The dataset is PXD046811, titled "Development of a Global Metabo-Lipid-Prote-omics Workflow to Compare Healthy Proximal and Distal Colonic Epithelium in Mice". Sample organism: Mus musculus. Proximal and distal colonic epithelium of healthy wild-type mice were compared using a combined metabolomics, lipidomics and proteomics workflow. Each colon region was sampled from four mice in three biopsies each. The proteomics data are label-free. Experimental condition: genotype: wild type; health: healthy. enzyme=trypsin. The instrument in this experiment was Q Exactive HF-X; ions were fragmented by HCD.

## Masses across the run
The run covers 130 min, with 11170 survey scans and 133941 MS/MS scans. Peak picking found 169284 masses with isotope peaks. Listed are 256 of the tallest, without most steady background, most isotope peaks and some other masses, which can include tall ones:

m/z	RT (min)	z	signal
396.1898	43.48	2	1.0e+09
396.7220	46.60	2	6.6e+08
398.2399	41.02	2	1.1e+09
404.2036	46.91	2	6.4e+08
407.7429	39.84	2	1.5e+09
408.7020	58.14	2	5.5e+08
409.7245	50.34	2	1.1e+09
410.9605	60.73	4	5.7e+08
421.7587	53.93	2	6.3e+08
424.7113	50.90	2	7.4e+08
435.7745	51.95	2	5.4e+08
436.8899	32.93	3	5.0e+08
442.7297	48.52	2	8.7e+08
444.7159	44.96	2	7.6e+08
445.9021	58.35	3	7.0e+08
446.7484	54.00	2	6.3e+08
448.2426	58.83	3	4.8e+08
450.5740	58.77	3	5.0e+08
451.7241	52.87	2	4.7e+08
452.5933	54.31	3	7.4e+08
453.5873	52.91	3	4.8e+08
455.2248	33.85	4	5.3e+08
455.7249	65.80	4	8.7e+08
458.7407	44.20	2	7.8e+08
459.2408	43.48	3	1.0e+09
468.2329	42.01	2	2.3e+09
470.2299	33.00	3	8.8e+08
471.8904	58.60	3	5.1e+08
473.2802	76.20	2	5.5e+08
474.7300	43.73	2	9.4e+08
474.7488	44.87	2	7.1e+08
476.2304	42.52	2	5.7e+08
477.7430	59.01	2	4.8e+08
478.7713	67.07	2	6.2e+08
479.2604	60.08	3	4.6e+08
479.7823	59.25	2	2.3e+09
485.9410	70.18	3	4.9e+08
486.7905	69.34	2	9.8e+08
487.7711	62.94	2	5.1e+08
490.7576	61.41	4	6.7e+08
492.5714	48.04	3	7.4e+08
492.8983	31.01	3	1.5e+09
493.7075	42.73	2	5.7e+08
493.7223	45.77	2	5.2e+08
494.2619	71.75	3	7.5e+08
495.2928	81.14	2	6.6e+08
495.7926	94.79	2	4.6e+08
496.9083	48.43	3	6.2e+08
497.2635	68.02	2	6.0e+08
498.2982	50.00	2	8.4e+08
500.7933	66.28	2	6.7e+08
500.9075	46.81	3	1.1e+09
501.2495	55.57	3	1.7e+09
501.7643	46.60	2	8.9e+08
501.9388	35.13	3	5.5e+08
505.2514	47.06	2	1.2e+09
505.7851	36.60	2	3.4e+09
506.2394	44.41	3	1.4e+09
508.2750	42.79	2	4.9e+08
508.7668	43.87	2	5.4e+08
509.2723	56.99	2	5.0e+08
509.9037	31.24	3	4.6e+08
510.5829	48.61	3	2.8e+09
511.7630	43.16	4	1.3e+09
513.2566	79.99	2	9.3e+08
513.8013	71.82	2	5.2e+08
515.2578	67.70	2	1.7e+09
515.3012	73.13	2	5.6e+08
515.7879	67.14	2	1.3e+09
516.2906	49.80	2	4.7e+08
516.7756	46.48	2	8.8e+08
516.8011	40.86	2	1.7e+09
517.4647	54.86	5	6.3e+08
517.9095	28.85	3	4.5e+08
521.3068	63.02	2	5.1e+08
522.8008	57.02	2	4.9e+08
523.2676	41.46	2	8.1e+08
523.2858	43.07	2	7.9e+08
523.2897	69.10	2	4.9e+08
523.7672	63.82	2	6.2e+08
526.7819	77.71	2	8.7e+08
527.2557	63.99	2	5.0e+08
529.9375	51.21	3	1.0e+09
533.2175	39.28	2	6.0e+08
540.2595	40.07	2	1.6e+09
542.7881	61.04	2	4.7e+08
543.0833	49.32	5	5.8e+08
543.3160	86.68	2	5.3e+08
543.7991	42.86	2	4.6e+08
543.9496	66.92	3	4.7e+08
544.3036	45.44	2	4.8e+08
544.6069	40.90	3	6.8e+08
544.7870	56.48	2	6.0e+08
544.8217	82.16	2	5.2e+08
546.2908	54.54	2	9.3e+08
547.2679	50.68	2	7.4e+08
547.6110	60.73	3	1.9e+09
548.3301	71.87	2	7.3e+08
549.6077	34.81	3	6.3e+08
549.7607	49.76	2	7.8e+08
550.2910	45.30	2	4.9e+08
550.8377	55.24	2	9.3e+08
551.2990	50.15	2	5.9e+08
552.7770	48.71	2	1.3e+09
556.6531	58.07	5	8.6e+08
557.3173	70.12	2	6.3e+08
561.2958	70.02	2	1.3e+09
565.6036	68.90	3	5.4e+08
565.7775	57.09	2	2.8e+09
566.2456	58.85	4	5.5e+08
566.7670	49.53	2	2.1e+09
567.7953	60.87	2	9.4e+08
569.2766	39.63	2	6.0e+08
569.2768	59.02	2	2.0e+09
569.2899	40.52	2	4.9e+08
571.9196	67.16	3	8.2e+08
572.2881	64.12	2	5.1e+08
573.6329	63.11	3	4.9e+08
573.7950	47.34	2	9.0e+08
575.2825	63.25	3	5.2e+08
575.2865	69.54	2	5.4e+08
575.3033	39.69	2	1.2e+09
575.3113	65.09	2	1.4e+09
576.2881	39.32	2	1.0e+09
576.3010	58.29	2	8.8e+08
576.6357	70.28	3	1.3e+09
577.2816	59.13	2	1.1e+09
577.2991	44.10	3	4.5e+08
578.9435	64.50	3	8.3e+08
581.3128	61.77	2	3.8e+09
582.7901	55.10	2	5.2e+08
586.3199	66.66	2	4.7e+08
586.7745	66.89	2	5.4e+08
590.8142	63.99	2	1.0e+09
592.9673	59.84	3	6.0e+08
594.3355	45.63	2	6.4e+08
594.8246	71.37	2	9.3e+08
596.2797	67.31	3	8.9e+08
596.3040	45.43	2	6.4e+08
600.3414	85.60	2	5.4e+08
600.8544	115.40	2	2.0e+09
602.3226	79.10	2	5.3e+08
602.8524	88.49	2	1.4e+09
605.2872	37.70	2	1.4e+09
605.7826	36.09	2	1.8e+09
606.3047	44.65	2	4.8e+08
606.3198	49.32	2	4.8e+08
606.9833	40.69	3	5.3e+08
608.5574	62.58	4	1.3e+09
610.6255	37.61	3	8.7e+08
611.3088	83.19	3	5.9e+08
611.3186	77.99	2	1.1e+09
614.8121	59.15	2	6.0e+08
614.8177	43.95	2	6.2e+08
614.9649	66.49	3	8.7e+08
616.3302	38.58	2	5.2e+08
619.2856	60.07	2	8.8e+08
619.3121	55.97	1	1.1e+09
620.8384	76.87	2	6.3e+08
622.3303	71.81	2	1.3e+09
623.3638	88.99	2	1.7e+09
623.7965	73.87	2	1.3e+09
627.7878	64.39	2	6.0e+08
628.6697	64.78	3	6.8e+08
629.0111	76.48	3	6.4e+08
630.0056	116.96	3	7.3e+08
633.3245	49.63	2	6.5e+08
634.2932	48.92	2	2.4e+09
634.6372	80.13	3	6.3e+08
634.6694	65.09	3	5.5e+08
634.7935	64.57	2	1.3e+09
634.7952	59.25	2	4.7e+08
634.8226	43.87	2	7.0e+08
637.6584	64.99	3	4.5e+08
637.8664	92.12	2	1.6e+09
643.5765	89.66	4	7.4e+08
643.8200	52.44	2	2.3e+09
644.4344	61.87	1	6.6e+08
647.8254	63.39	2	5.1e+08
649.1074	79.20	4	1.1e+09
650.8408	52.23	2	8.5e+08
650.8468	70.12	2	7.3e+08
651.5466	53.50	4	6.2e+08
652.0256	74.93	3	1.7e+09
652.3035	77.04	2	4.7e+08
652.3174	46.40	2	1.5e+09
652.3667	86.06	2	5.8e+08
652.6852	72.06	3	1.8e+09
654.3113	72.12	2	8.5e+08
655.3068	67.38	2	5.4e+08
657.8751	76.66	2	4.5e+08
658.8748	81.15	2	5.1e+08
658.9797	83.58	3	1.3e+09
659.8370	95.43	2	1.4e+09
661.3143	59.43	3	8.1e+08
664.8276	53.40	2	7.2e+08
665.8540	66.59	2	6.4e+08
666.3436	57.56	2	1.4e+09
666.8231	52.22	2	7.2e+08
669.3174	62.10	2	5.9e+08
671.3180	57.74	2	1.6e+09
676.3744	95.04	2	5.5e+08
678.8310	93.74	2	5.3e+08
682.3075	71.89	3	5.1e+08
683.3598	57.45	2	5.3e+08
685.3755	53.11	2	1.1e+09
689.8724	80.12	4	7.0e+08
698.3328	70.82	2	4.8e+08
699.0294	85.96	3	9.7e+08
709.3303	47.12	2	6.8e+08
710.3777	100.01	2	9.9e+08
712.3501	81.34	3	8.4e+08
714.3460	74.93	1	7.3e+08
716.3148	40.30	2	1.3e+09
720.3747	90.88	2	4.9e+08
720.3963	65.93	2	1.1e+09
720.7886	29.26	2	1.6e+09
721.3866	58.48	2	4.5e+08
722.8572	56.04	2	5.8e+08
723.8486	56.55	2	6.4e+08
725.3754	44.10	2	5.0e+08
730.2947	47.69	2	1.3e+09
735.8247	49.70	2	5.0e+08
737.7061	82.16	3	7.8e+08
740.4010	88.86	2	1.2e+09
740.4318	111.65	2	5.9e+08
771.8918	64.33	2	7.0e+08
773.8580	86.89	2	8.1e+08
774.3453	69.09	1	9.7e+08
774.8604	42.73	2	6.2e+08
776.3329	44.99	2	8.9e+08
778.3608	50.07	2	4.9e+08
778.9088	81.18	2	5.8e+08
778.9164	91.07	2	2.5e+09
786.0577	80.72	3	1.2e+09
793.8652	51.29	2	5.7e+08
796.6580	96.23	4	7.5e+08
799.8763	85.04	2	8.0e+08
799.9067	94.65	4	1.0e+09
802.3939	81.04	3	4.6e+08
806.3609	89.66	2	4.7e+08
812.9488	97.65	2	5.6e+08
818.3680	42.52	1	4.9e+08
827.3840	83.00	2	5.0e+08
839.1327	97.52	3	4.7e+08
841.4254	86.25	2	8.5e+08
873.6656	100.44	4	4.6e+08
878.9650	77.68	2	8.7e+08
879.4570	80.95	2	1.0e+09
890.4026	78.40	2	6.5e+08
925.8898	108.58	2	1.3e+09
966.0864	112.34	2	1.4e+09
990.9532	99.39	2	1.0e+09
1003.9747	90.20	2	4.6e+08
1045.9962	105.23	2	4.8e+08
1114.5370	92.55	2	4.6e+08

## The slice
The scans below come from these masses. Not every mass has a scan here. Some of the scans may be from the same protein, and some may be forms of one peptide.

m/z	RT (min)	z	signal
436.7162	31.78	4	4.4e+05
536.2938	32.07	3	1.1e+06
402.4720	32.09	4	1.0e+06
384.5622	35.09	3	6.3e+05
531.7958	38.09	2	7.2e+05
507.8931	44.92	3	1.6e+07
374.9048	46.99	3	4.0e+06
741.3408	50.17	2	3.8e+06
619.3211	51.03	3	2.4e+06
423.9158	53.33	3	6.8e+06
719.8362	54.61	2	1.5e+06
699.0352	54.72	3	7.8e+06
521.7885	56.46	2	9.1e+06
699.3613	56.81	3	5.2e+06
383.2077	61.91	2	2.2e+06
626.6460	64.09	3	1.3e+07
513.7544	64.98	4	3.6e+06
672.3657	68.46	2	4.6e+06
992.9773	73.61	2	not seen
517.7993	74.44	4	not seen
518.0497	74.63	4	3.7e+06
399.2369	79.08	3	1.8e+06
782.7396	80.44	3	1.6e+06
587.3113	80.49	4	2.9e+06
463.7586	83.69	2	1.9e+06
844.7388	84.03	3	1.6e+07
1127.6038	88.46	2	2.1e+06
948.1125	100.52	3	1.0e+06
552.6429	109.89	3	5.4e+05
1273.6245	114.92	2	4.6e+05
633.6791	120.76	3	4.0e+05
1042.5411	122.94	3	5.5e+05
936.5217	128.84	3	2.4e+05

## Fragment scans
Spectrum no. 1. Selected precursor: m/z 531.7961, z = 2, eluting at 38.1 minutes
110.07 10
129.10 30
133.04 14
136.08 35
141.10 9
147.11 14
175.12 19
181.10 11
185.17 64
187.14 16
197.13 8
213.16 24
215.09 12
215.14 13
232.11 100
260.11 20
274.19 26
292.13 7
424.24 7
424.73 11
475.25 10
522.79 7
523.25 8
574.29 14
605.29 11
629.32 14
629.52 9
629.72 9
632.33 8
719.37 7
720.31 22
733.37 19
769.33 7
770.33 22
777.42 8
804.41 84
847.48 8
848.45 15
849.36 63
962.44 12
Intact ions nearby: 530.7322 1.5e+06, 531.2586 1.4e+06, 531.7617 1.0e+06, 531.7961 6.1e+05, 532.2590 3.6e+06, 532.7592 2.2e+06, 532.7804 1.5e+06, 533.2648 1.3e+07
First choice: LTAGATHHVR (prob. 99%)
Source protein: Desmoglein-2 (Dsg2, O55111)
Interpreted peaks:
y(1): 175.12
y(2): 274.19
y(7): 777.42
y(8): 848.45
y(8)(2+): 424.73
y(9)(2+): 475.25
b(2): 215.14
y(5)-NH3: 632.33
b(2)-H2O: 197.13
a(2): 187.14
precursor-H2O(2+): 522.79
imm H: 110.07

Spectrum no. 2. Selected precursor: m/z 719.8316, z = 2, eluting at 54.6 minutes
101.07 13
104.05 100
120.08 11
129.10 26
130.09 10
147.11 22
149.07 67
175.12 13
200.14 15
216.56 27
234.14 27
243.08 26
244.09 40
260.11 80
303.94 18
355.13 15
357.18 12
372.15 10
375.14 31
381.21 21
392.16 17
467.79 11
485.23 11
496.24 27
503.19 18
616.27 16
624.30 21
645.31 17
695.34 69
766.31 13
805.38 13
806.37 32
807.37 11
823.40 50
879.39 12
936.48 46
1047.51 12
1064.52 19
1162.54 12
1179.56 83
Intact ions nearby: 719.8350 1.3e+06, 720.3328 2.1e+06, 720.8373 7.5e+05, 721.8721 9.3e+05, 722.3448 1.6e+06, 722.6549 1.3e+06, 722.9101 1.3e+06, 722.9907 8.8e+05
First choice: MQDQLQAQDFSK (prob. 90%)
Source protein: EH domain-containing protein 3 (Ehd3, Q9QXY6)
Interpreted peaks:
y(1): 147.11
y(2): 234.14
y(3): 381.21
y(4): 496.24
y(5): 624.30
y(6): 695.34
y(7): 823.40
y(8): 936.48
y(9): 1064.52
y(10): 1179.56
b(2): 260.11
b(3): 375.14
b(4): 503.19
b(5): 616.27
y(1)-H2O: 129.10
y(1)-NH3: 130.09
y(7)-H2O: 805.38
y(7)-NH3: 806.37
y(9)-NH3: 1047.51
y(10)-NH3: 1162.54
y(11)-H2O(2+): 645.31
b(2)-NH3: 243.08
int(QD): 244.09
int(DQL): 357.18
int(QDQ): 372.15
int(QDQL): 485.23
imm Q: 101.07
imm M: 104.05
imm F: 120.08

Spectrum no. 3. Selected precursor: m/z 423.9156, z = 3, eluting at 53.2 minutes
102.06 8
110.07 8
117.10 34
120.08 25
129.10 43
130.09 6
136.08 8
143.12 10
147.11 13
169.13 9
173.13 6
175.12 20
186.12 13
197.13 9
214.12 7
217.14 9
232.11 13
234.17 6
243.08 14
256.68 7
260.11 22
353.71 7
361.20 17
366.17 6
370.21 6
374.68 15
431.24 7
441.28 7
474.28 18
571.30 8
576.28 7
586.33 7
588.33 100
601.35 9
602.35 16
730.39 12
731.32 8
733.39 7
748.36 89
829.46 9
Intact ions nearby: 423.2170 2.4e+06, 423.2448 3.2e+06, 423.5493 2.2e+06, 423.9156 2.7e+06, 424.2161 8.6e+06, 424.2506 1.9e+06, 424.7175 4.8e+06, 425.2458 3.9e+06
First choice: VKNVVEGIHFK (prob. 90%)
Source protein: Desmoglein-2 (Dsg2, O55111)
Interpreted peaks:
y(1): 147.11
y(3): 431.24
y(5): 601.35
y(6): 730.39
y(7): 829.46
b(4): 441.28
y(1)-H2O: 129.10
y(1)-NH3: 130.09
imm E: 102.06
imm H: 110.07
imm F: 120.08

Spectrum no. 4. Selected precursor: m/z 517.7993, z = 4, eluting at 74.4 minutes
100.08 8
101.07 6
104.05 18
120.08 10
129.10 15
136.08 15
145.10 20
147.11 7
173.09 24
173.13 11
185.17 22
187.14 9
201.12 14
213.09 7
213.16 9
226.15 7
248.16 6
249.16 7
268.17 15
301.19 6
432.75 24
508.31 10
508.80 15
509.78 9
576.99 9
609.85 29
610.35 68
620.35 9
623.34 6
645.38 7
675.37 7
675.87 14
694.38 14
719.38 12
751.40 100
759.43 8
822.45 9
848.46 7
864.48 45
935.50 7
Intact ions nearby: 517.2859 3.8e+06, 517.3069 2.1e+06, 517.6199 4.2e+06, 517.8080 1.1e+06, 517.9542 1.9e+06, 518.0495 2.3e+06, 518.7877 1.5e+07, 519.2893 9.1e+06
First choice: VIQPNGGIPKPLEVTQHLK (prob. 60%)
Source protein: Desmoglein-2 (Dsg2, O55111), if the peptide is right
Interpreted peaks:
y(1): 147.11
y(11)(2+): 645.38
y(16)(2+): 864.48
b(2): 213.16
y(1)-H2O: 129.10
a(2): 185.17
imm Q: 101.07

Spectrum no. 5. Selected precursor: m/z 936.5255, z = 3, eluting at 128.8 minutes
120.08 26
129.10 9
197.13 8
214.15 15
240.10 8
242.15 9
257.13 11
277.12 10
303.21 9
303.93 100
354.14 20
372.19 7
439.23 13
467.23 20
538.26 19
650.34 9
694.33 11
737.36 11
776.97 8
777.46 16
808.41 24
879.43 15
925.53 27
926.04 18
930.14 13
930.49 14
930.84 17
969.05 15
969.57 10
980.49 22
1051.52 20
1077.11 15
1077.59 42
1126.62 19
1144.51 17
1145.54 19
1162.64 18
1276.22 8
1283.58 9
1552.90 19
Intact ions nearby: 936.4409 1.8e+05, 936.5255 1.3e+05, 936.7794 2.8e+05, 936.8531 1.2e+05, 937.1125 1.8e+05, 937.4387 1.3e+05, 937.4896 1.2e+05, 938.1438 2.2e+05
First choice: QQNLAVSESPVTPSALAELLNLLDRK selected as M+1 (prob. 85%)
Source protein: Glutamyl-tRNA(Gln) amidotransferase subunit B, mitochondrial (Gatb, Q99JT1)
Interpreted peaks:
y(2): 303.21
y(14): 1552.90
y(14)(2+): 776.97
y(17)(2+): 925.53
y(18)(2+): 969.05
y(20)(2+): 1077.11
y(21)(2+): 1126.62
b(2): 257.13
y(1)-H2O: 129.10
b(2)-NH3: 240.10
b(3)-NH3: 354.14
b(4)-NH3: 467.23
b(5)-NH3: 538.26
precursor-NH3(3+): 930.49

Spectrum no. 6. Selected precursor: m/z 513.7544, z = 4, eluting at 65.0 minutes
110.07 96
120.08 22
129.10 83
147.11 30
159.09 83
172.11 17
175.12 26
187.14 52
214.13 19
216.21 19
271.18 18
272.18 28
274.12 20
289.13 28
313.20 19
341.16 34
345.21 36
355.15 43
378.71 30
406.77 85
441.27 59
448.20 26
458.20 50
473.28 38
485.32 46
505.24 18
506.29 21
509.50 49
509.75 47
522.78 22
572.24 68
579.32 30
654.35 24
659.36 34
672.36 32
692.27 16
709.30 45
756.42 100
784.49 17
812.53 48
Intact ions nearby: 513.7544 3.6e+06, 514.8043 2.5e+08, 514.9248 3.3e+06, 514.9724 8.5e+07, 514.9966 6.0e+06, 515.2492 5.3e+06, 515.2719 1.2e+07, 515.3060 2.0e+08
First choice: RGEDNHWIC[Carbamidomethyl]KPWNLAR (prob. 99%)
Source protein: Tubulin--tyrosine ligase-like protein 12 (Ttll12, Q3UDE2)
Interpreted peaks:
y(1): 175.12
y(4): 473.28
y(5): 659.36
y(6): 756.42
y(6)(2+): 378.71
y(8)(2+): 522.78
y(9)(2+): 579.32
y(10)(2+): 672.36
b(2): 214.13
b(4): 458.20
b(5): 572.24
b(6): 709.30
b(6)(2+): 355.15
b(7)(2+): 448.20
b(6)-NH3: 692.27
precursor-NH3(4+): 509.50
int(IC[Carbamidomethyl]): 274.12
int(C[Carbamidomethyl]K): 289.13
imm H: 110.07
imm W: 159.09
precursor-NH3(4+) isotope: 509.75

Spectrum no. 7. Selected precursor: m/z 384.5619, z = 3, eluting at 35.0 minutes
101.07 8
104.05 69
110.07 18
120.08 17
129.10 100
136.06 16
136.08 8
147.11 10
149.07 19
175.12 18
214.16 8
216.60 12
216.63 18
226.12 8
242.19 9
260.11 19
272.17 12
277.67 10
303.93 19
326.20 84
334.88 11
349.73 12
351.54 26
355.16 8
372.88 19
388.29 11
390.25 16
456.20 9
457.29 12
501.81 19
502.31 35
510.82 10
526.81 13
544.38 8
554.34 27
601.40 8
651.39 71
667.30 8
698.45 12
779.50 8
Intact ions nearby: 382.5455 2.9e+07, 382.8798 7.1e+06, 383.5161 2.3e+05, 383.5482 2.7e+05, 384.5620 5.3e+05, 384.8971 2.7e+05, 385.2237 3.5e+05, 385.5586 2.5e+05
First choice: MQIKPPGKPR (prob. 99%)
Source protein: U3 small nucleolar ribonucleoprotein protein MPP10 (Mphosph10, Q810V0)
Interpreted peaks:
y(1): 175.12
y(2): 272.17
y(4): 457.29
y(5): 554.34
y(5)(2+): 277.67
y(6): 651.39
y(6)(2+): 326.20
y(7): 779.50
y(7)(2+): 390.25
y(9)(2+): 510.82
b(2): 260.11
y(9)-NH3(2+): 502.31
int(IK): 242.19
imm Q: 101.07
imm M: 104.05
Probably co-isolated: TPQEPGGVLKK (3+, m/z 385.22): y(1) 147.11, y(3) 388.29, y(5) 544.38, y(6) 601.40, b(7) 667.30, y(7) 698.45

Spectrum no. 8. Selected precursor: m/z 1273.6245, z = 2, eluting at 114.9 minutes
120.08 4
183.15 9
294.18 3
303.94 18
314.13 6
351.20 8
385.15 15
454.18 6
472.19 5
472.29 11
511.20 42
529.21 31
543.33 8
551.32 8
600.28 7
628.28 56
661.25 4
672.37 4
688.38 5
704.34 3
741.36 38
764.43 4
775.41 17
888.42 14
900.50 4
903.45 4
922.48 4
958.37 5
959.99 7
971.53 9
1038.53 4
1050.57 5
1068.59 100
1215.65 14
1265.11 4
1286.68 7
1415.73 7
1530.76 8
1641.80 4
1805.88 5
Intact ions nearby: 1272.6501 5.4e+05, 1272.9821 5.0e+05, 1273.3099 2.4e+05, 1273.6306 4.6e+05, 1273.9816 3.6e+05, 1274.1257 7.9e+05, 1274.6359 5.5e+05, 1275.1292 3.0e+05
First choice: C[Pyro-carbamidomethyl]LQSGVLFQDEAFPPVSHSLGFK (prob. 70%)
Source protein: Calpain-1 catalytic subunit (Capn1, O35350), if the peptide is right
Interpreted peaks:
y(2): 294.18
y(3): 351.20
y(5): 551.32
y(6): 688.38
y(7): 775.41
y(9): 971.53
y(10): 1068.59
y(11): 1215.65
y(12): 1286.68
y(13): 1415.73
y(14): 1530.76
y(16): 1805.88
y(16)(2+): 903.45
y(17)(2+): 959.99
b(3): 385.15
b(4): 472.19
b(5): 529.21
b(6): 628.28
b(7): 741.36
b(8): 888.42
y(10)-H2O: 1050.57
y(15)-NH3: 1641.80
b(4)-H2O: 454.18
b(5)-H2O: 511.20
a(6): 600.28
precursor-NH3(2+): 1265.11
imm F: 120.08

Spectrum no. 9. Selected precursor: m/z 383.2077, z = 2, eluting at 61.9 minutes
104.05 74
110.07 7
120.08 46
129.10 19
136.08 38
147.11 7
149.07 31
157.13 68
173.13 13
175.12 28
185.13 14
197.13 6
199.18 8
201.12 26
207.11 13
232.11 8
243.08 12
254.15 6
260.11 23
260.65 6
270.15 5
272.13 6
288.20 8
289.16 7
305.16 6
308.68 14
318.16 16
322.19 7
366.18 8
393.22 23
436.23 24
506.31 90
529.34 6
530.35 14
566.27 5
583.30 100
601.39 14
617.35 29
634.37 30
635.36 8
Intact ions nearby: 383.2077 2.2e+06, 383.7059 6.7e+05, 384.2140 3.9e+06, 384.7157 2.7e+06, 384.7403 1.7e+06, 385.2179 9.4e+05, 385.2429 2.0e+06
First choice: GALMAFR (prob. 70%); or GAMLAFR (prob. 15%)
Source protein: ELMO domain-containing protein 3 (Elmod3, Q91YP6), if the peptide is right
Interpreted peaks (first sequence):
y(1): 175.12
y(2): 322.19
y(3): 393.22
y(2)-NH3: 305.16
imm M: 104.05
imm F: 120.08

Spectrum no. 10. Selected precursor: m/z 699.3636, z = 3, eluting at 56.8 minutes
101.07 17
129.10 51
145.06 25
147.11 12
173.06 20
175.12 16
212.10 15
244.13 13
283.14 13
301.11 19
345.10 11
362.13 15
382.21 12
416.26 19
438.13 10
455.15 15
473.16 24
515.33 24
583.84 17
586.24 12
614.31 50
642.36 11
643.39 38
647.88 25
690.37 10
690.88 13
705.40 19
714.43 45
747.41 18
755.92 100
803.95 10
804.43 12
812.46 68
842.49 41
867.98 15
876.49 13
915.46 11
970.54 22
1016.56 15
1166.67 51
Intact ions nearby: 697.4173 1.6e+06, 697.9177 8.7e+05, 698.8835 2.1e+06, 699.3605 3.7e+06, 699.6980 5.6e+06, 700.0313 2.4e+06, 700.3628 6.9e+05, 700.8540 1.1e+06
First choice: DGN[Deamidated]GQITDKPVQQAQVQIR (prob. 95%)
Source protein: Desmoglein-2 (Dsg2, O55111)
Interpreted peaks:
y(1): 175.12
y(3): 416.26
y(4): 515.33
y(5): 643.39
y(6): 714.43
y(7): 842.49
y(8): 970.54
y(10): 1166.67
y(10)(2+): 583.84
y(11)(2+): 647.88
y(12)(2+): 705.40
y(13)(2+): 755.92
y(14)(2+): 812.46
y(15)(2+): 876.49
b(2): 173.06
b(4): 345.10
b(5): 473.16
y(13)-NH3(2+): 747.41
y(14)-NH3(2+): 803.95
y(15)-NH3(2+): 867.98
b(5)-H2O: 455.15
a(2): 145.06
int(DK): 244.13
int(N[Deamidated]GQ): 301.11
imm Q: 101.07

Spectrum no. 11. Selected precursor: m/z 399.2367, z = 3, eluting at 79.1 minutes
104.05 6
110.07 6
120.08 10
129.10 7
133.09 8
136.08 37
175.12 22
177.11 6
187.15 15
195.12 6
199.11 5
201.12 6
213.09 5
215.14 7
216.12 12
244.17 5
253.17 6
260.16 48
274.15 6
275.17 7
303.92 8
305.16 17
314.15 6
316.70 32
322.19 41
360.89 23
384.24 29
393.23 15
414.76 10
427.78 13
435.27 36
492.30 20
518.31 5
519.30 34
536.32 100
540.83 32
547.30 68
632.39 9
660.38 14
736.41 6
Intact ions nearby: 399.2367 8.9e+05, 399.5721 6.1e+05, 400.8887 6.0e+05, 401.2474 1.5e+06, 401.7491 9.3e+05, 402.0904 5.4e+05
First choice: IRNYLTIFR (prob. 99%)
Source protein: Calpain-1 catalytic subunit (Capn1, O35350)
Interpreted peaks:
y(1): 175.12
y(2): 322.19
y(3): 435.27
y(4): 536.32
b(3): 384.24
b(4): 547.30
b(4)(2+): 274.15
b(5): 660.38
y(2)-NH3: 305.16
y(4)-H2O: 518.31
b(2)-NH3: 253.17
a(4): 519.30
a(5): 632.39
precursor-H2O(3+): 393.23
int(LT-CO): 187.15
int(LT): 215.14
imm F: 120.08
imm Y: 136.08

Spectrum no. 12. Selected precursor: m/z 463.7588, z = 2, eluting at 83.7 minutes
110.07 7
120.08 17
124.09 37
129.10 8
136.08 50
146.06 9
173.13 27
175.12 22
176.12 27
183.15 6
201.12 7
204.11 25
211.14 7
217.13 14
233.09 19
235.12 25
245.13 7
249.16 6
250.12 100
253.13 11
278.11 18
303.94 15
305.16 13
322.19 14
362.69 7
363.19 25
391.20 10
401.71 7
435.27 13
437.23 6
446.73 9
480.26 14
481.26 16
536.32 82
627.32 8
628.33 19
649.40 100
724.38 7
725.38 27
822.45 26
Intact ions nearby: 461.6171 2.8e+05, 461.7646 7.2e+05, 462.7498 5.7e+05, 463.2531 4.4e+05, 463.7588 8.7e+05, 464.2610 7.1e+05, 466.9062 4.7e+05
Against scan 11, this peptide measures about 269.19 Da lighter. The peaks in common include scan 11's y(1), y(2), y(3) and y(4). Shifted by that mass: that scan's b(4) to 278.11 (b(2) here), b(5) to 391.20 (b(3) here).
First choice: NYLTIFR (prob. 99%)
Source protein: Calpain-1 catalytic subunit (Capn1, O35350)
Interpreted peaks:
y(1): 175.12
y(2): 322.19
y(3): 435.27
y(4): 536.32
y(5): 649.40
b(2): 278.11
b(3): 391.20
y(2)-NH3: 305.16
a(2): 250.12
imm F: 120.08
imm Y: 136.08

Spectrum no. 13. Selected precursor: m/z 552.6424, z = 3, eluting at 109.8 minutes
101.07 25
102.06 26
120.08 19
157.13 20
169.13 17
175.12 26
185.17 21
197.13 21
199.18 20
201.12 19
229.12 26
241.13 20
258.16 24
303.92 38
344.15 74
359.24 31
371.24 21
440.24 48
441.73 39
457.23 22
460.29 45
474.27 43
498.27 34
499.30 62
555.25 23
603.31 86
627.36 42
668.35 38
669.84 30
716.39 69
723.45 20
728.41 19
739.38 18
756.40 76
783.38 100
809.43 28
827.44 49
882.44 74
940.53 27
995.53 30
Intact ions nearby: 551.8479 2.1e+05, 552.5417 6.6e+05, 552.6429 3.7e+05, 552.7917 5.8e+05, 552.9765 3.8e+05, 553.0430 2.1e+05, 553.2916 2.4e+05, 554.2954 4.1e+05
First choice: LLHGSFTALLEDALR (prob. 99%)
Source protein: Multimerin-2 (Mmrn2, A6H6E2)
Interpreted peaks:
y(1): 175.12
y(3): 359.24
y(4): 474.27
y(5): 603.31
y(6): 716.39
b(7): 756.40
b(8): 827.44
b(9): 940.53
b(8)-H2O: 809.43
a(2): 199.18
a(7): 728.41
imm E: 102.06
imm F: 120.08
Probably co-isolated: TRLQQELDDLLVDLDHQR (4+, m/z 552.54): b(2) 258.16, b(3) 371.24, y(3) 440.24, b(4) 499.30, b(5) 627.36, y(5) 668.35, y(6) 783.38, y(7) 882.44, y(8) 995.53

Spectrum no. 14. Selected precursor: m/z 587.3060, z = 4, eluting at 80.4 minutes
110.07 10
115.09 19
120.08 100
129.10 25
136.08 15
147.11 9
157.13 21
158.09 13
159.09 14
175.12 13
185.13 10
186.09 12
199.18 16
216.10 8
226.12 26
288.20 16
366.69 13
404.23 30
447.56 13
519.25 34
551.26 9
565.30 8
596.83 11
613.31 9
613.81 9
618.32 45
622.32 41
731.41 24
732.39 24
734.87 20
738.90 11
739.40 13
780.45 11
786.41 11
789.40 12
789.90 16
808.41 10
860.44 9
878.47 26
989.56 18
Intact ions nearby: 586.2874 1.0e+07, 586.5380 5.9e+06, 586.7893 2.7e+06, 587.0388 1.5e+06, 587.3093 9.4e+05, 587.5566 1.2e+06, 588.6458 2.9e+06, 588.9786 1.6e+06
First choice: WKRPTELMSNPQFIVDGATR (prob. 99%)
Source protein: Calpain-1 catalytic subunit (Capn1, O35350)
Interpreted peaks:
y(1): 175.12
y(4): 404.23
y(5): 519.25
y(6): 618.32
y(7): 731.41
y(8): 878.47
b(2)(2+): 158.09
b(9)(2+): 565.30
b(10)(2+): 622.32
b(11)(3+): 447.56
b(12)(2+): 734.87
b(13)(2+): 808.41
b(10)-H2O(2+): 613.31
b(10)-NH3(2+): 613.81
int(PQ): 226.12
imm F: 120.08
imm W: 159.09

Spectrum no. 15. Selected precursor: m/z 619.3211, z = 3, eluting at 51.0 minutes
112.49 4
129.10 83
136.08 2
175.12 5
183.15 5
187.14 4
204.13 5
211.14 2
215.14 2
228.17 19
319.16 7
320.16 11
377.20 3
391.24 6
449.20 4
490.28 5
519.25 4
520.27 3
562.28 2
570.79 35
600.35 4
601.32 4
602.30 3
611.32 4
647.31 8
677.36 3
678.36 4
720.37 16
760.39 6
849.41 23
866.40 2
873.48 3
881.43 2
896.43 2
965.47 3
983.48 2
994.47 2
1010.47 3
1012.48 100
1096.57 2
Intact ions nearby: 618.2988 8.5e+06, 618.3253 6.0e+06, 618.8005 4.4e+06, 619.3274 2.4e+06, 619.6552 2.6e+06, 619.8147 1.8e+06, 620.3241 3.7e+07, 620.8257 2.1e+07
First choice: ITHQESTSVLLQQSER (prob. 90%)
Source protein: Desmoglein-2 (Dsg2, O55111)
Interpreted peaks:
y(1): 175.12
y(4): 519.25
y(5): 647.31
y(6): 760.39
y(7): 873.48
b(2): 215.14
b(9): 983.48
b(10): 1096.57
b(8)-H2O: 866.40
b(9)-H2O: 965.47
a(2): 187.14

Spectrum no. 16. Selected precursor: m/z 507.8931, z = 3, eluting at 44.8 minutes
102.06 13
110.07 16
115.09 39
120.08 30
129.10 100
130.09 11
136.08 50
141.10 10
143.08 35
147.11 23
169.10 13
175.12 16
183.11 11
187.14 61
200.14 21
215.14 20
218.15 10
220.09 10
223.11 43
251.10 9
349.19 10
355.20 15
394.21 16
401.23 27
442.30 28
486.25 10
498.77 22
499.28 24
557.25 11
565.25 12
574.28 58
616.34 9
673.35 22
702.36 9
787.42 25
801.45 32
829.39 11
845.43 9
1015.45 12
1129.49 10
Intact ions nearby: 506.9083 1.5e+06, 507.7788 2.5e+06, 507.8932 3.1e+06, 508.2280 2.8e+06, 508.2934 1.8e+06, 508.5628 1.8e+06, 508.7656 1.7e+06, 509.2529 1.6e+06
First choice: AASYNGEDDLHMAK (prob. 99%)
Source protein: Desmoglein-2 (Dsg2, O55111)
Interpreted peaks:
y(1): 147.11
y(2): 218.15
y(3): 349.19
y(4): 486.25
y(7): 829.39
y(9): 1015.45
y(10): 1129.49
y(10)(2+): 565.25
b(2): 143.08
y(1)-H2O: 129.10
y(1)-NH3: 130.09
y(2)-H2O: 200.14
a(2): 115.09
imm E: 102.06
imm H: 110.07
imm Y: 136.08

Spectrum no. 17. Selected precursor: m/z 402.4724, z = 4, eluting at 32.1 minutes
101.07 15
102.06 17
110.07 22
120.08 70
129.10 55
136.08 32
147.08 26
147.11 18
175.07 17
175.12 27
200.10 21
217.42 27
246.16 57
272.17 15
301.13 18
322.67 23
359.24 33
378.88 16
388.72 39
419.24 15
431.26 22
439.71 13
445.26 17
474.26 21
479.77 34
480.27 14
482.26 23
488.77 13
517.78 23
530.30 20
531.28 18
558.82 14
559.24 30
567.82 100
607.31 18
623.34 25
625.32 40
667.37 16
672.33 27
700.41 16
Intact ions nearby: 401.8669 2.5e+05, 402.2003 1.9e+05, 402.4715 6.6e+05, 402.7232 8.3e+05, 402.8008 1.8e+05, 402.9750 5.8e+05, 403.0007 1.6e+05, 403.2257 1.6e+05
First choice: SSVAQPSLHTAQKPR (prob. 99%)
Source protein: Glutamyl-tRNA(Gln) amidotransferase subunit B, mitochondrial (Gatb, Q99JT1)
Interpreted peaks:
y(1): 175.12
y(2): 272.17
y(6): 700.41
y(7)(2+): 419.24
y(10)(2+): 567.82
y(10)(3+): 378.88
y(12)(2+): 667.37
b(2): 175.07
y(10)-H2O(2+): 558.82
y(11)-NH3(2+): 623.34
a(2): 147.08
imm Q: 101.07
imm H: 110.07

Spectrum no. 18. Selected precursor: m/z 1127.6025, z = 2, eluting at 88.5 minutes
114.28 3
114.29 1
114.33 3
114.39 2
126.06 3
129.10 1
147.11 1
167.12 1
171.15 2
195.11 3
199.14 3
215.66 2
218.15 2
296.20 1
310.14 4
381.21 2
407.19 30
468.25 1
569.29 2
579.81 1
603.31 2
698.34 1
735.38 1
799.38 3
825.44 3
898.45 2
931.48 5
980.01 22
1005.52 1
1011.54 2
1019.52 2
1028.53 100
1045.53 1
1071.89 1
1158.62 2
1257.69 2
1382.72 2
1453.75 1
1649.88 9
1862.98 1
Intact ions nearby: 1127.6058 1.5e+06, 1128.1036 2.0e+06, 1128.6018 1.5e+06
First choice: VVPPPDPVASGNIIVTETSYAK (prob. 99%)
Source protein: Desmoglein-2 (Dsg2, O55111)
Interpreted peaks:
y(1): 147.11
y(2): 218.15
y(3): 381.21
y(4): 468.25
y(5): 569.29
y(6): 698.34
y(7): 799.38
y(8): 898.45
y(9): 1011.54
y(13): 1382.72
y(14): 1453.75
y(16): 1649.88
y(16)(2+): 825.44
y(18)(2+): 931.48
y(19)(2+): 980.01
y(20)(2+): 1028.53
b(2): 199.14
b(3): 296.20
y(1)-H2O: 129.10
y(20)-H2O(2+): 1019.52
a(2): 171.15
int(PP-CO): 167.12
int(PP): 195.11
int(PPD): 310.14
int(PPPD): 407.19
int(PPPDPV): 603.31

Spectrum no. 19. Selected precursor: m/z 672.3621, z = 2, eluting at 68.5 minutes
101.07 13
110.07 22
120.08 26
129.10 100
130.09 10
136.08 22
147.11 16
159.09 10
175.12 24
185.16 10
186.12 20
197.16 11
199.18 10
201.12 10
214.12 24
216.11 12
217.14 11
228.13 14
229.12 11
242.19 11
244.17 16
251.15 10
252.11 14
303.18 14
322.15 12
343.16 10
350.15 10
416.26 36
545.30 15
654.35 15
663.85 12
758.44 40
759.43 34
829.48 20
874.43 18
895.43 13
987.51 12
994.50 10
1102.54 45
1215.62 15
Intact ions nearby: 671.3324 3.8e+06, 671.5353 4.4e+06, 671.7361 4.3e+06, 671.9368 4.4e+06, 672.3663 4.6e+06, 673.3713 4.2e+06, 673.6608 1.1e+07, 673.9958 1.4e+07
First choice: KIDLDVDIEQR (prob. 99%)
Source protein: Desmoglein-2 (Dsg2, O55111)
Interpreted peaks:
y(1): 175.12
y(2): 303.18
y(4): 545.30
y(7): 874.43
y(8): 987.51
y(9): 1102.54
y(10): 1215.62
b(2): 242.19
y(5)-NH3(2+): 322.15
precursor-NH3(2+): 663.85
imm Q: 101.07

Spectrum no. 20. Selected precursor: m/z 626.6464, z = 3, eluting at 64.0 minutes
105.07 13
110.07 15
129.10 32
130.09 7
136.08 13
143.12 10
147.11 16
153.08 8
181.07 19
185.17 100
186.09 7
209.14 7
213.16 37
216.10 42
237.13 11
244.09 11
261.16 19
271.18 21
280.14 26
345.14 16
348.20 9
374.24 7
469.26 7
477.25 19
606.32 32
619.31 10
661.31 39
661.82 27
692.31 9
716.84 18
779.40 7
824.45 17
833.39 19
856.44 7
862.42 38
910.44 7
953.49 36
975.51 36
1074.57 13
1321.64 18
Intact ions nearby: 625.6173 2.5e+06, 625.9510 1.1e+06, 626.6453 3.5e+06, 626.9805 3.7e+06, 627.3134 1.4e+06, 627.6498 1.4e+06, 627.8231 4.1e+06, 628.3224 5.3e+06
First choice: IVSQEPANSHMFYLNK (prob. 90%)
Source protein: Desmoglein-2 (Dsg2, O55111)
Interpreted peaks:
y(1): 147.11
y(2): 261.16
y(3): 374.24
y(11): 1321.64
y(14)(2+): 833.39
b(2): 213.16
y(1)-H2O: 129.10
y(1)-NH3: 130.09
y(12)-H2O(2+): 716.84
a(2): 185.17
int(SQE): 345.14
imm H: 110.07
imm Y: 136.08

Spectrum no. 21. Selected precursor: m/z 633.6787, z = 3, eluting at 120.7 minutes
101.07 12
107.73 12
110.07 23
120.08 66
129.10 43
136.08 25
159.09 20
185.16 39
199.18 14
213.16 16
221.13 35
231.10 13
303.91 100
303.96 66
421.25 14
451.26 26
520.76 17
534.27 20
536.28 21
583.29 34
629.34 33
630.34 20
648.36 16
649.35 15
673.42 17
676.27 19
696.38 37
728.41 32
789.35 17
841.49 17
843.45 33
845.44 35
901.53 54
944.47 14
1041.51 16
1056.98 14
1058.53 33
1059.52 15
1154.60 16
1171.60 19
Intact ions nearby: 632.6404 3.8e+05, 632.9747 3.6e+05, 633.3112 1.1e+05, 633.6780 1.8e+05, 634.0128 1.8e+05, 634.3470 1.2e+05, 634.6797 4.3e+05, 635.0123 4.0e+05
First choice: KVTNWVLNTFLC[Carbamidomethyl]YLK (prob. 99%)
Source protein: Glutamyl-tRNA(Gln) amidotransferase subunit B, mitochondrial (Gatb, Q99JT1)
Interpreted peaks:
y(4): 583.29
y(5): 696.38
y(6): 843.45
y(7): 944.47
y(8): 1058.53
y(9): 1171.60
b(5): 629.34
b(6): 728.41
b(7): 841.49
b(7)(2+): 421.25
y(1)-H2O: 129.10
y(8)-NH3: 1041.51
y(8)-H2O(2+): 520.76
y(9)-NH3: 1154.60
imm F: 120.08
imm Y: 136.08
imm W: 159.09

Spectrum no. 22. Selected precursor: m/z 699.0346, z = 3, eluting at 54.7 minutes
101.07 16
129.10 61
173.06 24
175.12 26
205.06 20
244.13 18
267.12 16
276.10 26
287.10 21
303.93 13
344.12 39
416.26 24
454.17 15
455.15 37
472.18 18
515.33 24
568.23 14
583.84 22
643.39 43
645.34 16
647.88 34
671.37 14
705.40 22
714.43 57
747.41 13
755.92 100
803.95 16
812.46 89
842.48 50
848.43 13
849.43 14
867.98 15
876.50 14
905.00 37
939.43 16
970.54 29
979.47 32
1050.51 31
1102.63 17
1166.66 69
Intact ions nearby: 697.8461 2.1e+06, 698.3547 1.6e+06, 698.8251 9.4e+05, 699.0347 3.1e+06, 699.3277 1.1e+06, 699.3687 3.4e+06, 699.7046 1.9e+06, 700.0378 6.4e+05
Against scan 10, this peptide measures about 0.99 Da lighter. Recurring here: that scan's y(8), y(10), y(10)(2+), y(11)(2+), y(12)(2+), y(13)(2+), y(14)(2+) and y(15)(2+). Moved by the same mass: scan 10's b(4) to 344.12, b(5) to 472.18.
First choice: DGNGQITDKPVQQAQVQIR (prob. 99%)
Source protein: Desmoglein-2 (Dsg2, O55111)
Interpreted peaks:
y(1): 175.12
y(3): 416.26
y(4): 515.33
y(5): 643.39
y(6): 714.43
y(7): 842.48
y(8): 970.54
y(10): 1166.66
y(10)(2+): 583.84
y(11)(2+): 647.88
y(12)(2+): 705.40
y(13)(2+): 755.92
y(14)(2+): 812.46
y(15)(2+): 876.50
y(16)(2+): 905.00
b(2): 173.06
b(3): 287.10
b(4): 344.12
b(5): 472.18
y(13)-NH3(2+): 747.41
y(14)-NH3(2+): 803.95
y(15)-NH3(2+): 867.98
b(5)-H2O: 454.17
b(5)-NH3: 455.15
int(DK): 244.13
imm Q: 101.07

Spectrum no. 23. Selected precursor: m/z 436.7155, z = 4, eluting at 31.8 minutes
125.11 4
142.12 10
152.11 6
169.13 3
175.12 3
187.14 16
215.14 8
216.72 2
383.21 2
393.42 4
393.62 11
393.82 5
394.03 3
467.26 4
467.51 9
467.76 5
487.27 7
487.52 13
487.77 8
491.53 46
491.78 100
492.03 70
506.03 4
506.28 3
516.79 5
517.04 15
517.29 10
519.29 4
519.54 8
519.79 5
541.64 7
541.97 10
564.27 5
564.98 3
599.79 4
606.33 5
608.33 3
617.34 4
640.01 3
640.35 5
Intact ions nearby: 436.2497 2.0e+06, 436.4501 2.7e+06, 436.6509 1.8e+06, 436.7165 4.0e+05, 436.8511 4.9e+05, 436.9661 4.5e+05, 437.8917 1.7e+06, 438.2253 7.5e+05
First choice: KEDHDLPTEAPQAHR (prob. 60%)
Source protein: Autism susceptibility gene 2 protein homolog (Auts2, A0A087WPF7), if the peptide is right
Interpreted peaks:
y(1): 175.12
y(3): 383.21
y(5): 608.33

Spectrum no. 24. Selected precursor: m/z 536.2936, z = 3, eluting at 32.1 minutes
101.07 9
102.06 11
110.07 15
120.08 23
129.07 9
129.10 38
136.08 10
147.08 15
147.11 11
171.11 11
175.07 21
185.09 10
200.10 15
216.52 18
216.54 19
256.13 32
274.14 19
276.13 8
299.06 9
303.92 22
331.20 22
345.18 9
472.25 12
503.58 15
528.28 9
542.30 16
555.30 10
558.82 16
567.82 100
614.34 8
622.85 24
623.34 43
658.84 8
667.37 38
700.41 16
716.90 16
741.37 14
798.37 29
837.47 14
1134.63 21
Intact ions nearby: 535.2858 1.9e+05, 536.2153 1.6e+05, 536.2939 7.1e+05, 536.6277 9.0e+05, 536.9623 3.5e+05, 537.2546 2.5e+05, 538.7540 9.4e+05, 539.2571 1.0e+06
Same neutral mass as scan 17, at another charge and at about the same time. Shared peaks include that scan's b(2), y(6), y(10)(2+) and y(12)(2+).
First choice: SSVAQPSLHTAQKPR (prob. 90%)
Source protein: Glutamyl-tRNA(Gln) amidotransferase subunit B, mitochondrial (Gatb, Q99JT1)
Interpreted peaks:
y(6): 700.41
y(7): 837.47
y(10): 1134.63
y(10)(2+): 567.82
y(12)(2+): 667.37
y(13)(2+): 716.90
b(2): 175.07
b(3): 274.14
b(4): 345.18
y(10)-H2O(2+): 558.82
y(11)-H2O(2+): 622.85
y(11)-NH3(2+): 623.34
b(3)-H2O: 256.13
a(2): 147.08
int(VA): 171.11
int(PS): 185.09
int(AQ): 200.10
imm Q: 101.07
imm H: 110.07

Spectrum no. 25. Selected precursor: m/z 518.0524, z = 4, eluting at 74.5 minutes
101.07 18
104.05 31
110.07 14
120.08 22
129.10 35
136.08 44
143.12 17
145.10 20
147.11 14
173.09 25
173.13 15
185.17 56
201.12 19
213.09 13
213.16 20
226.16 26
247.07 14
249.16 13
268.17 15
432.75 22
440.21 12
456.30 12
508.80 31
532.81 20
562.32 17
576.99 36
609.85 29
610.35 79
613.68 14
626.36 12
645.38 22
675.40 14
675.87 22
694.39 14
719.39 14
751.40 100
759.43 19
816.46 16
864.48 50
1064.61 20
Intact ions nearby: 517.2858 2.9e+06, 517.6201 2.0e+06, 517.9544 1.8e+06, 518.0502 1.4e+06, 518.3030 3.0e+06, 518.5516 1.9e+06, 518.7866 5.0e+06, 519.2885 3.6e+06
First choice: VIQPN[Deamidated]GGIPKPLEVTQHLK (prob. 55%); or VIQPNGGIPKPLEVTQHLK selected as M+1 (prob. 20%)
Source protein: Desmoglein-2 (Dsg2, O55111), if the peptide is right
Interpreted peaks (first sequence):
y(1): 147.11
y(5): 626.36
y(9): 1064.61
y(9)(2+): 532.81
y(11)(2+): 645.38
y(15)(2+): 816.46
y(16)(3+): 576.99
b(2): 213.16
y(1)-H2O: 129.10
a(2): 185.17
int(GIP): 268.17
int(PN[Deamidated]GGI): 440.21
imm Q: 101.07
imm H: 110.07

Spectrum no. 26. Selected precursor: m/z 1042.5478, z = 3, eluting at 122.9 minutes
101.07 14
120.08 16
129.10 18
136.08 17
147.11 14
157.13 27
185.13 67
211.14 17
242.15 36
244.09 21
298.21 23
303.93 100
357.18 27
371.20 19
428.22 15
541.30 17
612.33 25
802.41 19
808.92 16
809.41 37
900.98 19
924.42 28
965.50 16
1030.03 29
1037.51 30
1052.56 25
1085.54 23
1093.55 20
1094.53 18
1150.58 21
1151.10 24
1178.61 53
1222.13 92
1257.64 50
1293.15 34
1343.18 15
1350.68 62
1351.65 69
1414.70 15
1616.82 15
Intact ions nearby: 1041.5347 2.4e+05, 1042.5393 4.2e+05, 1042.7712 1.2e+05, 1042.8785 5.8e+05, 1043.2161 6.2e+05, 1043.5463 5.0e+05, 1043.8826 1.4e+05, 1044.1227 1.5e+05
First choice: LALQDAASGLQEQAIGWEDLATRVEALEK (prob. 90%)
Source protein: Multimerin-2 (Mmrn2, A6H6E2)
Interpreted peaks:
y(1): 147.11
y(14): 1616.82
y(14)(2+): 808.92
y(16)(2+): 900.98
y(19)(2+): 1093.55
y(21)(2+): 1178.61
y(22)(2+): 1222.13
y(23)(2+): 1257.64
y(24)(2+): 1293.15
y(25)(2+): 1350.68
y(26)(2+): 1414.70
b(2): 185.13
b(3): 298.21
b(5): 541.30
b(6): 612.33
y(1)-H2O: 129.10
b(9)-H2O: 809.41
a(2): 157.13
int(LQ): 242.15
int(QD): 244.09
int(LQD): 357.18
int(ALQD): 428.22
imm Q: 101.07

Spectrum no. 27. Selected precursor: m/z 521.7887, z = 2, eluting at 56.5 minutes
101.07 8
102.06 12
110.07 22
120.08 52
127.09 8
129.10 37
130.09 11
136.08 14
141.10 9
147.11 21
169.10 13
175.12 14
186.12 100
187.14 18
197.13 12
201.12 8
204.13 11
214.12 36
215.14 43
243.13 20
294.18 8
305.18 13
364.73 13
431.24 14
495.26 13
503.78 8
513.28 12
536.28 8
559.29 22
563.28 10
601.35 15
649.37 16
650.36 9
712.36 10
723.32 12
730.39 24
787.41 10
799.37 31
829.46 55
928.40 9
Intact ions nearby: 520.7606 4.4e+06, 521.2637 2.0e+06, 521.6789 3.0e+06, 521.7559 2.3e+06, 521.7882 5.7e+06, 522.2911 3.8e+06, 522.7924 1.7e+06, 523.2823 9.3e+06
Against scan 3, this peptide measures about 227.16 Da lighter. Shared peaks include scan 3's y(1), y(3), y(5), y(6) and y(7). Moved by the same mass: scan 3's b(4) to 214.12 (b(2) here).
First choice: NVVEGIHFK (prob. 99%)
Source protein: Desmoglein-2 (Dsg2, O55111)
Interpreted peaks:
y(1): 147.11
y(2): 294.18
y(3): 431.24
y(5): 601.35
y(6): 730.39
y(7): 829.46
b(2): 214.12
y(1)-H2O: 129.10
y(1)-NH3: 130.09
a(2): 186.12
precursor-NH3(2+): 513.28
imm E: 102.06
imm H: 110.07
imm F: 120.08

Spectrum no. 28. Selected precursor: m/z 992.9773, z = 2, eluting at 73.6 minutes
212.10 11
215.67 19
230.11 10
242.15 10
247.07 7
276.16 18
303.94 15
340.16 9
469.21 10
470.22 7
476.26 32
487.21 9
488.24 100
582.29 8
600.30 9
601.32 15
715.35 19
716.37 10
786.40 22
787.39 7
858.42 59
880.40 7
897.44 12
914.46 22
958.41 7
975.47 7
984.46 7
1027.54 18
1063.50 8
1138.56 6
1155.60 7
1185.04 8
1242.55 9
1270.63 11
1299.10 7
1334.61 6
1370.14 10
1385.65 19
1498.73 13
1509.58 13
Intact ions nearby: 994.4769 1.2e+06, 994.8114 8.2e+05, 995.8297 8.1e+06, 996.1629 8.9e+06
First choice: AGTQELDDQIQANLPDEK (prob. 99%)
Source protein: Calpain-1 catalytic subunit (Capn1, O35350)
Interpreted peaks:
y(2): 276.16
y(4): 488.24
y(5): 601.32
y(6): 715.35
y(7): 786.40
y(8): 914.46
y(9): 1027.54
y(10): 1155.60
y(11): 1270.63
y(12): 1385.65
y(13): 1498.73
b(3): 230.11
b(5): 487.21
b(6): 600.30
b(9): 958.41
y(4)-H2O: 470.22
y(8)-NH3: 897.44
y(10)-NH3: 1138.56
b(3)-H2O: 212.10
b(4)-H2O: 340.16
b(5)-H2O: 469.21
b(6)-H2O: 582.29
precursor-NH3(2+): 984.46
int(QI): 242.15

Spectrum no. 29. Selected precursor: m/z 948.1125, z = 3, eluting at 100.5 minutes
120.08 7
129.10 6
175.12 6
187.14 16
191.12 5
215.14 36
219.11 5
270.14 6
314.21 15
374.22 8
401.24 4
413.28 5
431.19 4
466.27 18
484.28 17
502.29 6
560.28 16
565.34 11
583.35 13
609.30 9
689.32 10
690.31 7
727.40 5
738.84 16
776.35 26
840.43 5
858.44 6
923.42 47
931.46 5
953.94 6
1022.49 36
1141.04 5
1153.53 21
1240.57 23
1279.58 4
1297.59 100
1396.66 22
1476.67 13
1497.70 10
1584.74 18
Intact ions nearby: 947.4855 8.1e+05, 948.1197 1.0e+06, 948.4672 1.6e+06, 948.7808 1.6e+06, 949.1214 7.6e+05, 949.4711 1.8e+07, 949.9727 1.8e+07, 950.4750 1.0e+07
First choice: AFTELFQVAC[Carbamidomethyl]AKPPPMGLC[Carbamidomethyl]DYPSSR (prob. 90%)
Source protein: Tubulin--tyrosine ligase-like protein 12 (Ttll12, Q3UDE2)
Interpreted peaks:
y(1): 175.12
y(5): 609.30
y(12)(2+): 690.31
y(13): 1476.67
y(13)(2+): 738.84
y(17)(2+): 953.94
y(20)(2+): 1141.04
b(2): 219.11
b(4)-H2O: 431.19
a(2): 191.12
imm F: 120.08

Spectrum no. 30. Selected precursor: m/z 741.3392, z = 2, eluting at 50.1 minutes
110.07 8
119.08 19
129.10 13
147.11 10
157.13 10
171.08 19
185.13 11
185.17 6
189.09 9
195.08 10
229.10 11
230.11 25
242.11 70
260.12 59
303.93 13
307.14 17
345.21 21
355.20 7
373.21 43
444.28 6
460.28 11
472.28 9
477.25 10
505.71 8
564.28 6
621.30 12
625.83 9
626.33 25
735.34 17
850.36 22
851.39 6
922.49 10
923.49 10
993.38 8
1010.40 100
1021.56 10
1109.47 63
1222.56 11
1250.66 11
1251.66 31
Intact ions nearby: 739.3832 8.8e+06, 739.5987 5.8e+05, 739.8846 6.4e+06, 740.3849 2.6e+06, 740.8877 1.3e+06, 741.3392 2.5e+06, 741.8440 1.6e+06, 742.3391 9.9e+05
First choice: STALVC[Carbamidomethyl]DNGSGLC[Carbamidomethyl]K (prob. 99%)
Source protein: Actin, aortic smooth muscle (Acta2, P62737)
Interpreted peaks:
y(1): 147.11
y(2): 307.14
y(4): 477.25
y(5): 564.28
y(6): 621.30
y(7): 735.34
y(8): 850.36
y(9): 1010.40
y(9)(2+): 505.71
y(10): 1109.47
y(11): 1222.56
b(2): 189.09
b(3): 260.12
b(4): 373.21
b(5): 472.28
y(1)-H2O: 129.10
y(9)-NH3: 993.38
b(2)-H2O: 171.08
b(3)-H2O: 242.11
b(4)-H2O: 355.20
a(4): 345.21
a(5): 444.28
int(AL-CO): 157.13
int(AL): 185.13

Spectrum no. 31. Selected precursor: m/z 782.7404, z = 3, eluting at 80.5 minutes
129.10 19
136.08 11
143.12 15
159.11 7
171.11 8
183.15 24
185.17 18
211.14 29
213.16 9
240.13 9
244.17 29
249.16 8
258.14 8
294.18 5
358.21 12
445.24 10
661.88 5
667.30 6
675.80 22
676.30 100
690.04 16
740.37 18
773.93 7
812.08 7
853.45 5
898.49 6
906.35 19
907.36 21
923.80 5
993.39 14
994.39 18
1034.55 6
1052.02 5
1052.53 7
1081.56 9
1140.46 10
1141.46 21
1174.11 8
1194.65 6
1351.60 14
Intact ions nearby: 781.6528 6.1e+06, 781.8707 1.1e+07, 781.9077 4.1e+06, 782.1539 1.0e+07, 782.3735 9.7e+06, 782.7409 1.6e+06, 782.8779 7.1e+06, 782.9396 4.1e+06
First choice: WKRPTELMSNPQFIVDGATR (prob. 60%)
Source protein: Calpain-1 catalytic subunit (Capn1, O35350), if the peptide is right
Interpreted peaks: none
Probably co-isolated: ELKIDIIPNPQER (2+, m/z 782.94): y(6) 740.37, y(7) 853.45, y(9) 1081.56, y(10) 1194.65

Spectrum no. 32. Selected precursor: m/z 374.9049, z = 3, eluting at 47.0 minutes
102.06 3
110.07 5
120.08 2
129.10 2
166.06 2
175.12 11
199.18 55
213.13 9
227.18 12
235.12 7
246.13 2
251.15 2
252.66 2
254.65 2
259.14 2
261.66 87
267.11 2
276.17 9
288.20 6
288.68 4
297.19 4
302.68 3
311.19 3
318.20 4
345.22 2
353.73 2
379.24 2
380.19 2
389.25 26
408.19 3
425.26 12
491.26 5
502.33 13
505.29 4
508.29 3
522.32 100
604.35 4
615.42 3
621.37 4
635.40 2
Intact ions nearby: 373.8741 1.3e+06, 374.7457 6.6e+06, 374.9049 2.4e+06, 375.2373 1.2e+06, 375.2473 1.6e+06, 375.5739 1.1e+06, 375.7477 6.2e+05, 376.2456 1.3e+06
First choice: KLHELIITR (prob. 99%)
Source protein: Calpain-1 catalytic subunit (Capn1, O35350)
Interpreted peaks:
y(1): 175.12
y(2): 276.17
y(3): 389.25
y(4): 502.33
y(5): 615.42
b(3): 379.24
b(4): 508.29
b(4)(2+): 254.65
b(5): 621.37
b(5)(2+): 311.19
y(2)-NH3: 259.14
b(4)-NH3: 491.26
b(4)-NH3(2+): 246.13
b(5)-NH3: 604.35
b(5)-NH3(2+): 302.68
int(LHE): 380.19
imm E: 102.06
imm H: 110.07

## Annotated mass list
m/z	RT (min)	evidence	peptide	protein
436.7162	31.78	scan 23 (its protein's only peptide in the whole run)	KEDHDLPTEAPQAHR (uncertain)	Auts2, if the peptide is right (rests on one peptide)
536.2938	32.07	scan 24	SSVAQPSLHTAQKPR	Gatb
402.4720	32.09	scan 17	SSVAQPSLHTAQKPR	Gatb
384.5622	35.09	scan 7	MQIKPPGKPR	Mphosph10
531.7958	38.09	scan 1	LTAGATHHVR	Dsg2
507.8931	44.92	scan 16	AASYNGEDDLHMAK	Dsg2
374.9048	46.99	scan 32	KLHELIITR	Capn1
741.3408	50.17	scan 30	STALVC[Carbamidomethyl]DNGSGLC[Carbamidomethyl]K	Acta2
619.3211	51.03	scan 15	ITHQESTSVLLQQSER	Dsg2
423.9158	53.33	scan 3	VKNVVEGIHFK	Dsg2
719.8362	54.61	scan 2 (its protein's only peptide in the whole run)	MQDQLQAQDFSK	Ehd3 (rests on one peptide)
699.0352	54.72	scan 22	DGNGQITDKPVQQAQVQIR	Dsg2
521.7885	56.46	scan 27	NVVEGIHFK	Dsg2
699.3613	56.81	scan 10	DGN[Deamidated]GQITDKPVQQAQVQIR	Dsg2
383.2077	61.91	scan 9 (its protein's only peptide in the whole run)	GALMAFR (uncertain)	Elmod3, if the peptide is right (rests on one peptide)
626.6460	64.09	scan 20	IVSQEPANSHMFYLNK	Dsg2
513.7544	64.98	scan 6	RGEDNHWIC[Carbamidomethyl]KPWNLAR	Ttll12
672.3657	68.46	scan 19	KIDLDVDIEQR	Dsg2
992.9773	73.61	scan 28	AGTQELDDQIQANLPDEK	Capn1
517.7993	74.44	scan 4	VIQPNGGIPKPLEVTQHLK (uncertain)	Dsg2, if the peptide is right
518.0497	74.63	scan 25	VIQPN[Deamidated]GGIPKPLEVTQHLK (uncertain)	Dsg2, if the peptide is right
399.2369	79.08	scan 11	IRNYLTIFR	Capn1
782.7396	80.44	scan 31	WKRPTELMSNPQFIVDGATR (uncertain)	Capn1, if the peptide is right
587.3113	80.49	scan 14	WKRPTELMSNPQFIVDGATR	Capn1
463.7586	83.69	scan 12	NYLTIFR	Capn1
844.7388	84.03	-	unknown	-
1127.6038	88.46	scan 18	VVPPPDPVASGNIIVTETSYAK	Dsg2
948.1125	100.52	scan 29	AFTELFQVAC[Carbamidomethyl]AKPPPMGLC[Carbamidomethyl]DYPSSR	Ttll12
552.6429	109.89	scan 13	LLHGSFTALLEDALR	Mmrn2
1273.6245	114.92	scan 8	C[Pyro-carbamidomethyl]LQSGVLFQDEAFPPVSHSLGFK (uncertain)	Capn1, if the peptide is right
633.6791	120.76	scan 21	KVTNWVLNTFLC[Carbamidomethyl]YLK	Gatb
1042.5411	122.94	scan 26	LALQDAASGLQEQAIGWEDLATRVEALEK	Mmrn2
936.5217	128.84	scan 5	QQNLAVSESPVTPSALAELLNLLDRK selected as M+1	Gatb

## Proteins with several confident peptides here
- Scans 1, 3, 10, 15, 16, 18, 19, 20, 22 and 27: 9 peptides of Desmoglein-2 (Dsg2, O55111). These scans cover residues 205-220, 248-266, 384-394, 551-566, 731-740, 784-797, 848-858 and 924-945 of its 1122 residues. Scans 4 and 25 may belong here too.
- Scans 5, 17, 21 and 24: 3 peptides of Glutamyl-tRNA(Gln) amidotransferase subunit B, mitochondrial (Gatb, Q99JT1). These scans cover residues 43-57 and 421-461 of its 557 residues.
- Scans 6 and 29: 2 peptides of Tubulin--tyrosine ligase-like protein 12 (Ttll12, Q3UDE2). These scans cover residues 405-420 and 549-573 of its 639 residues.
- Scans 11, 12, 14, 28 and 32: 5 peptides of Calpain-1 catalytic subunit (Capn1, O35350). These scans cover residues 85-104, 518-535, 616-624 and 653-661 of its 713 residues. Scans 8 and 31 may belong here too.
- Scans 13 and 26: 2 peptides of Multimerin-2 (Mmrn2, A6H6E2). These scans cover residues 591-605 and 639-667 of its 943 residues.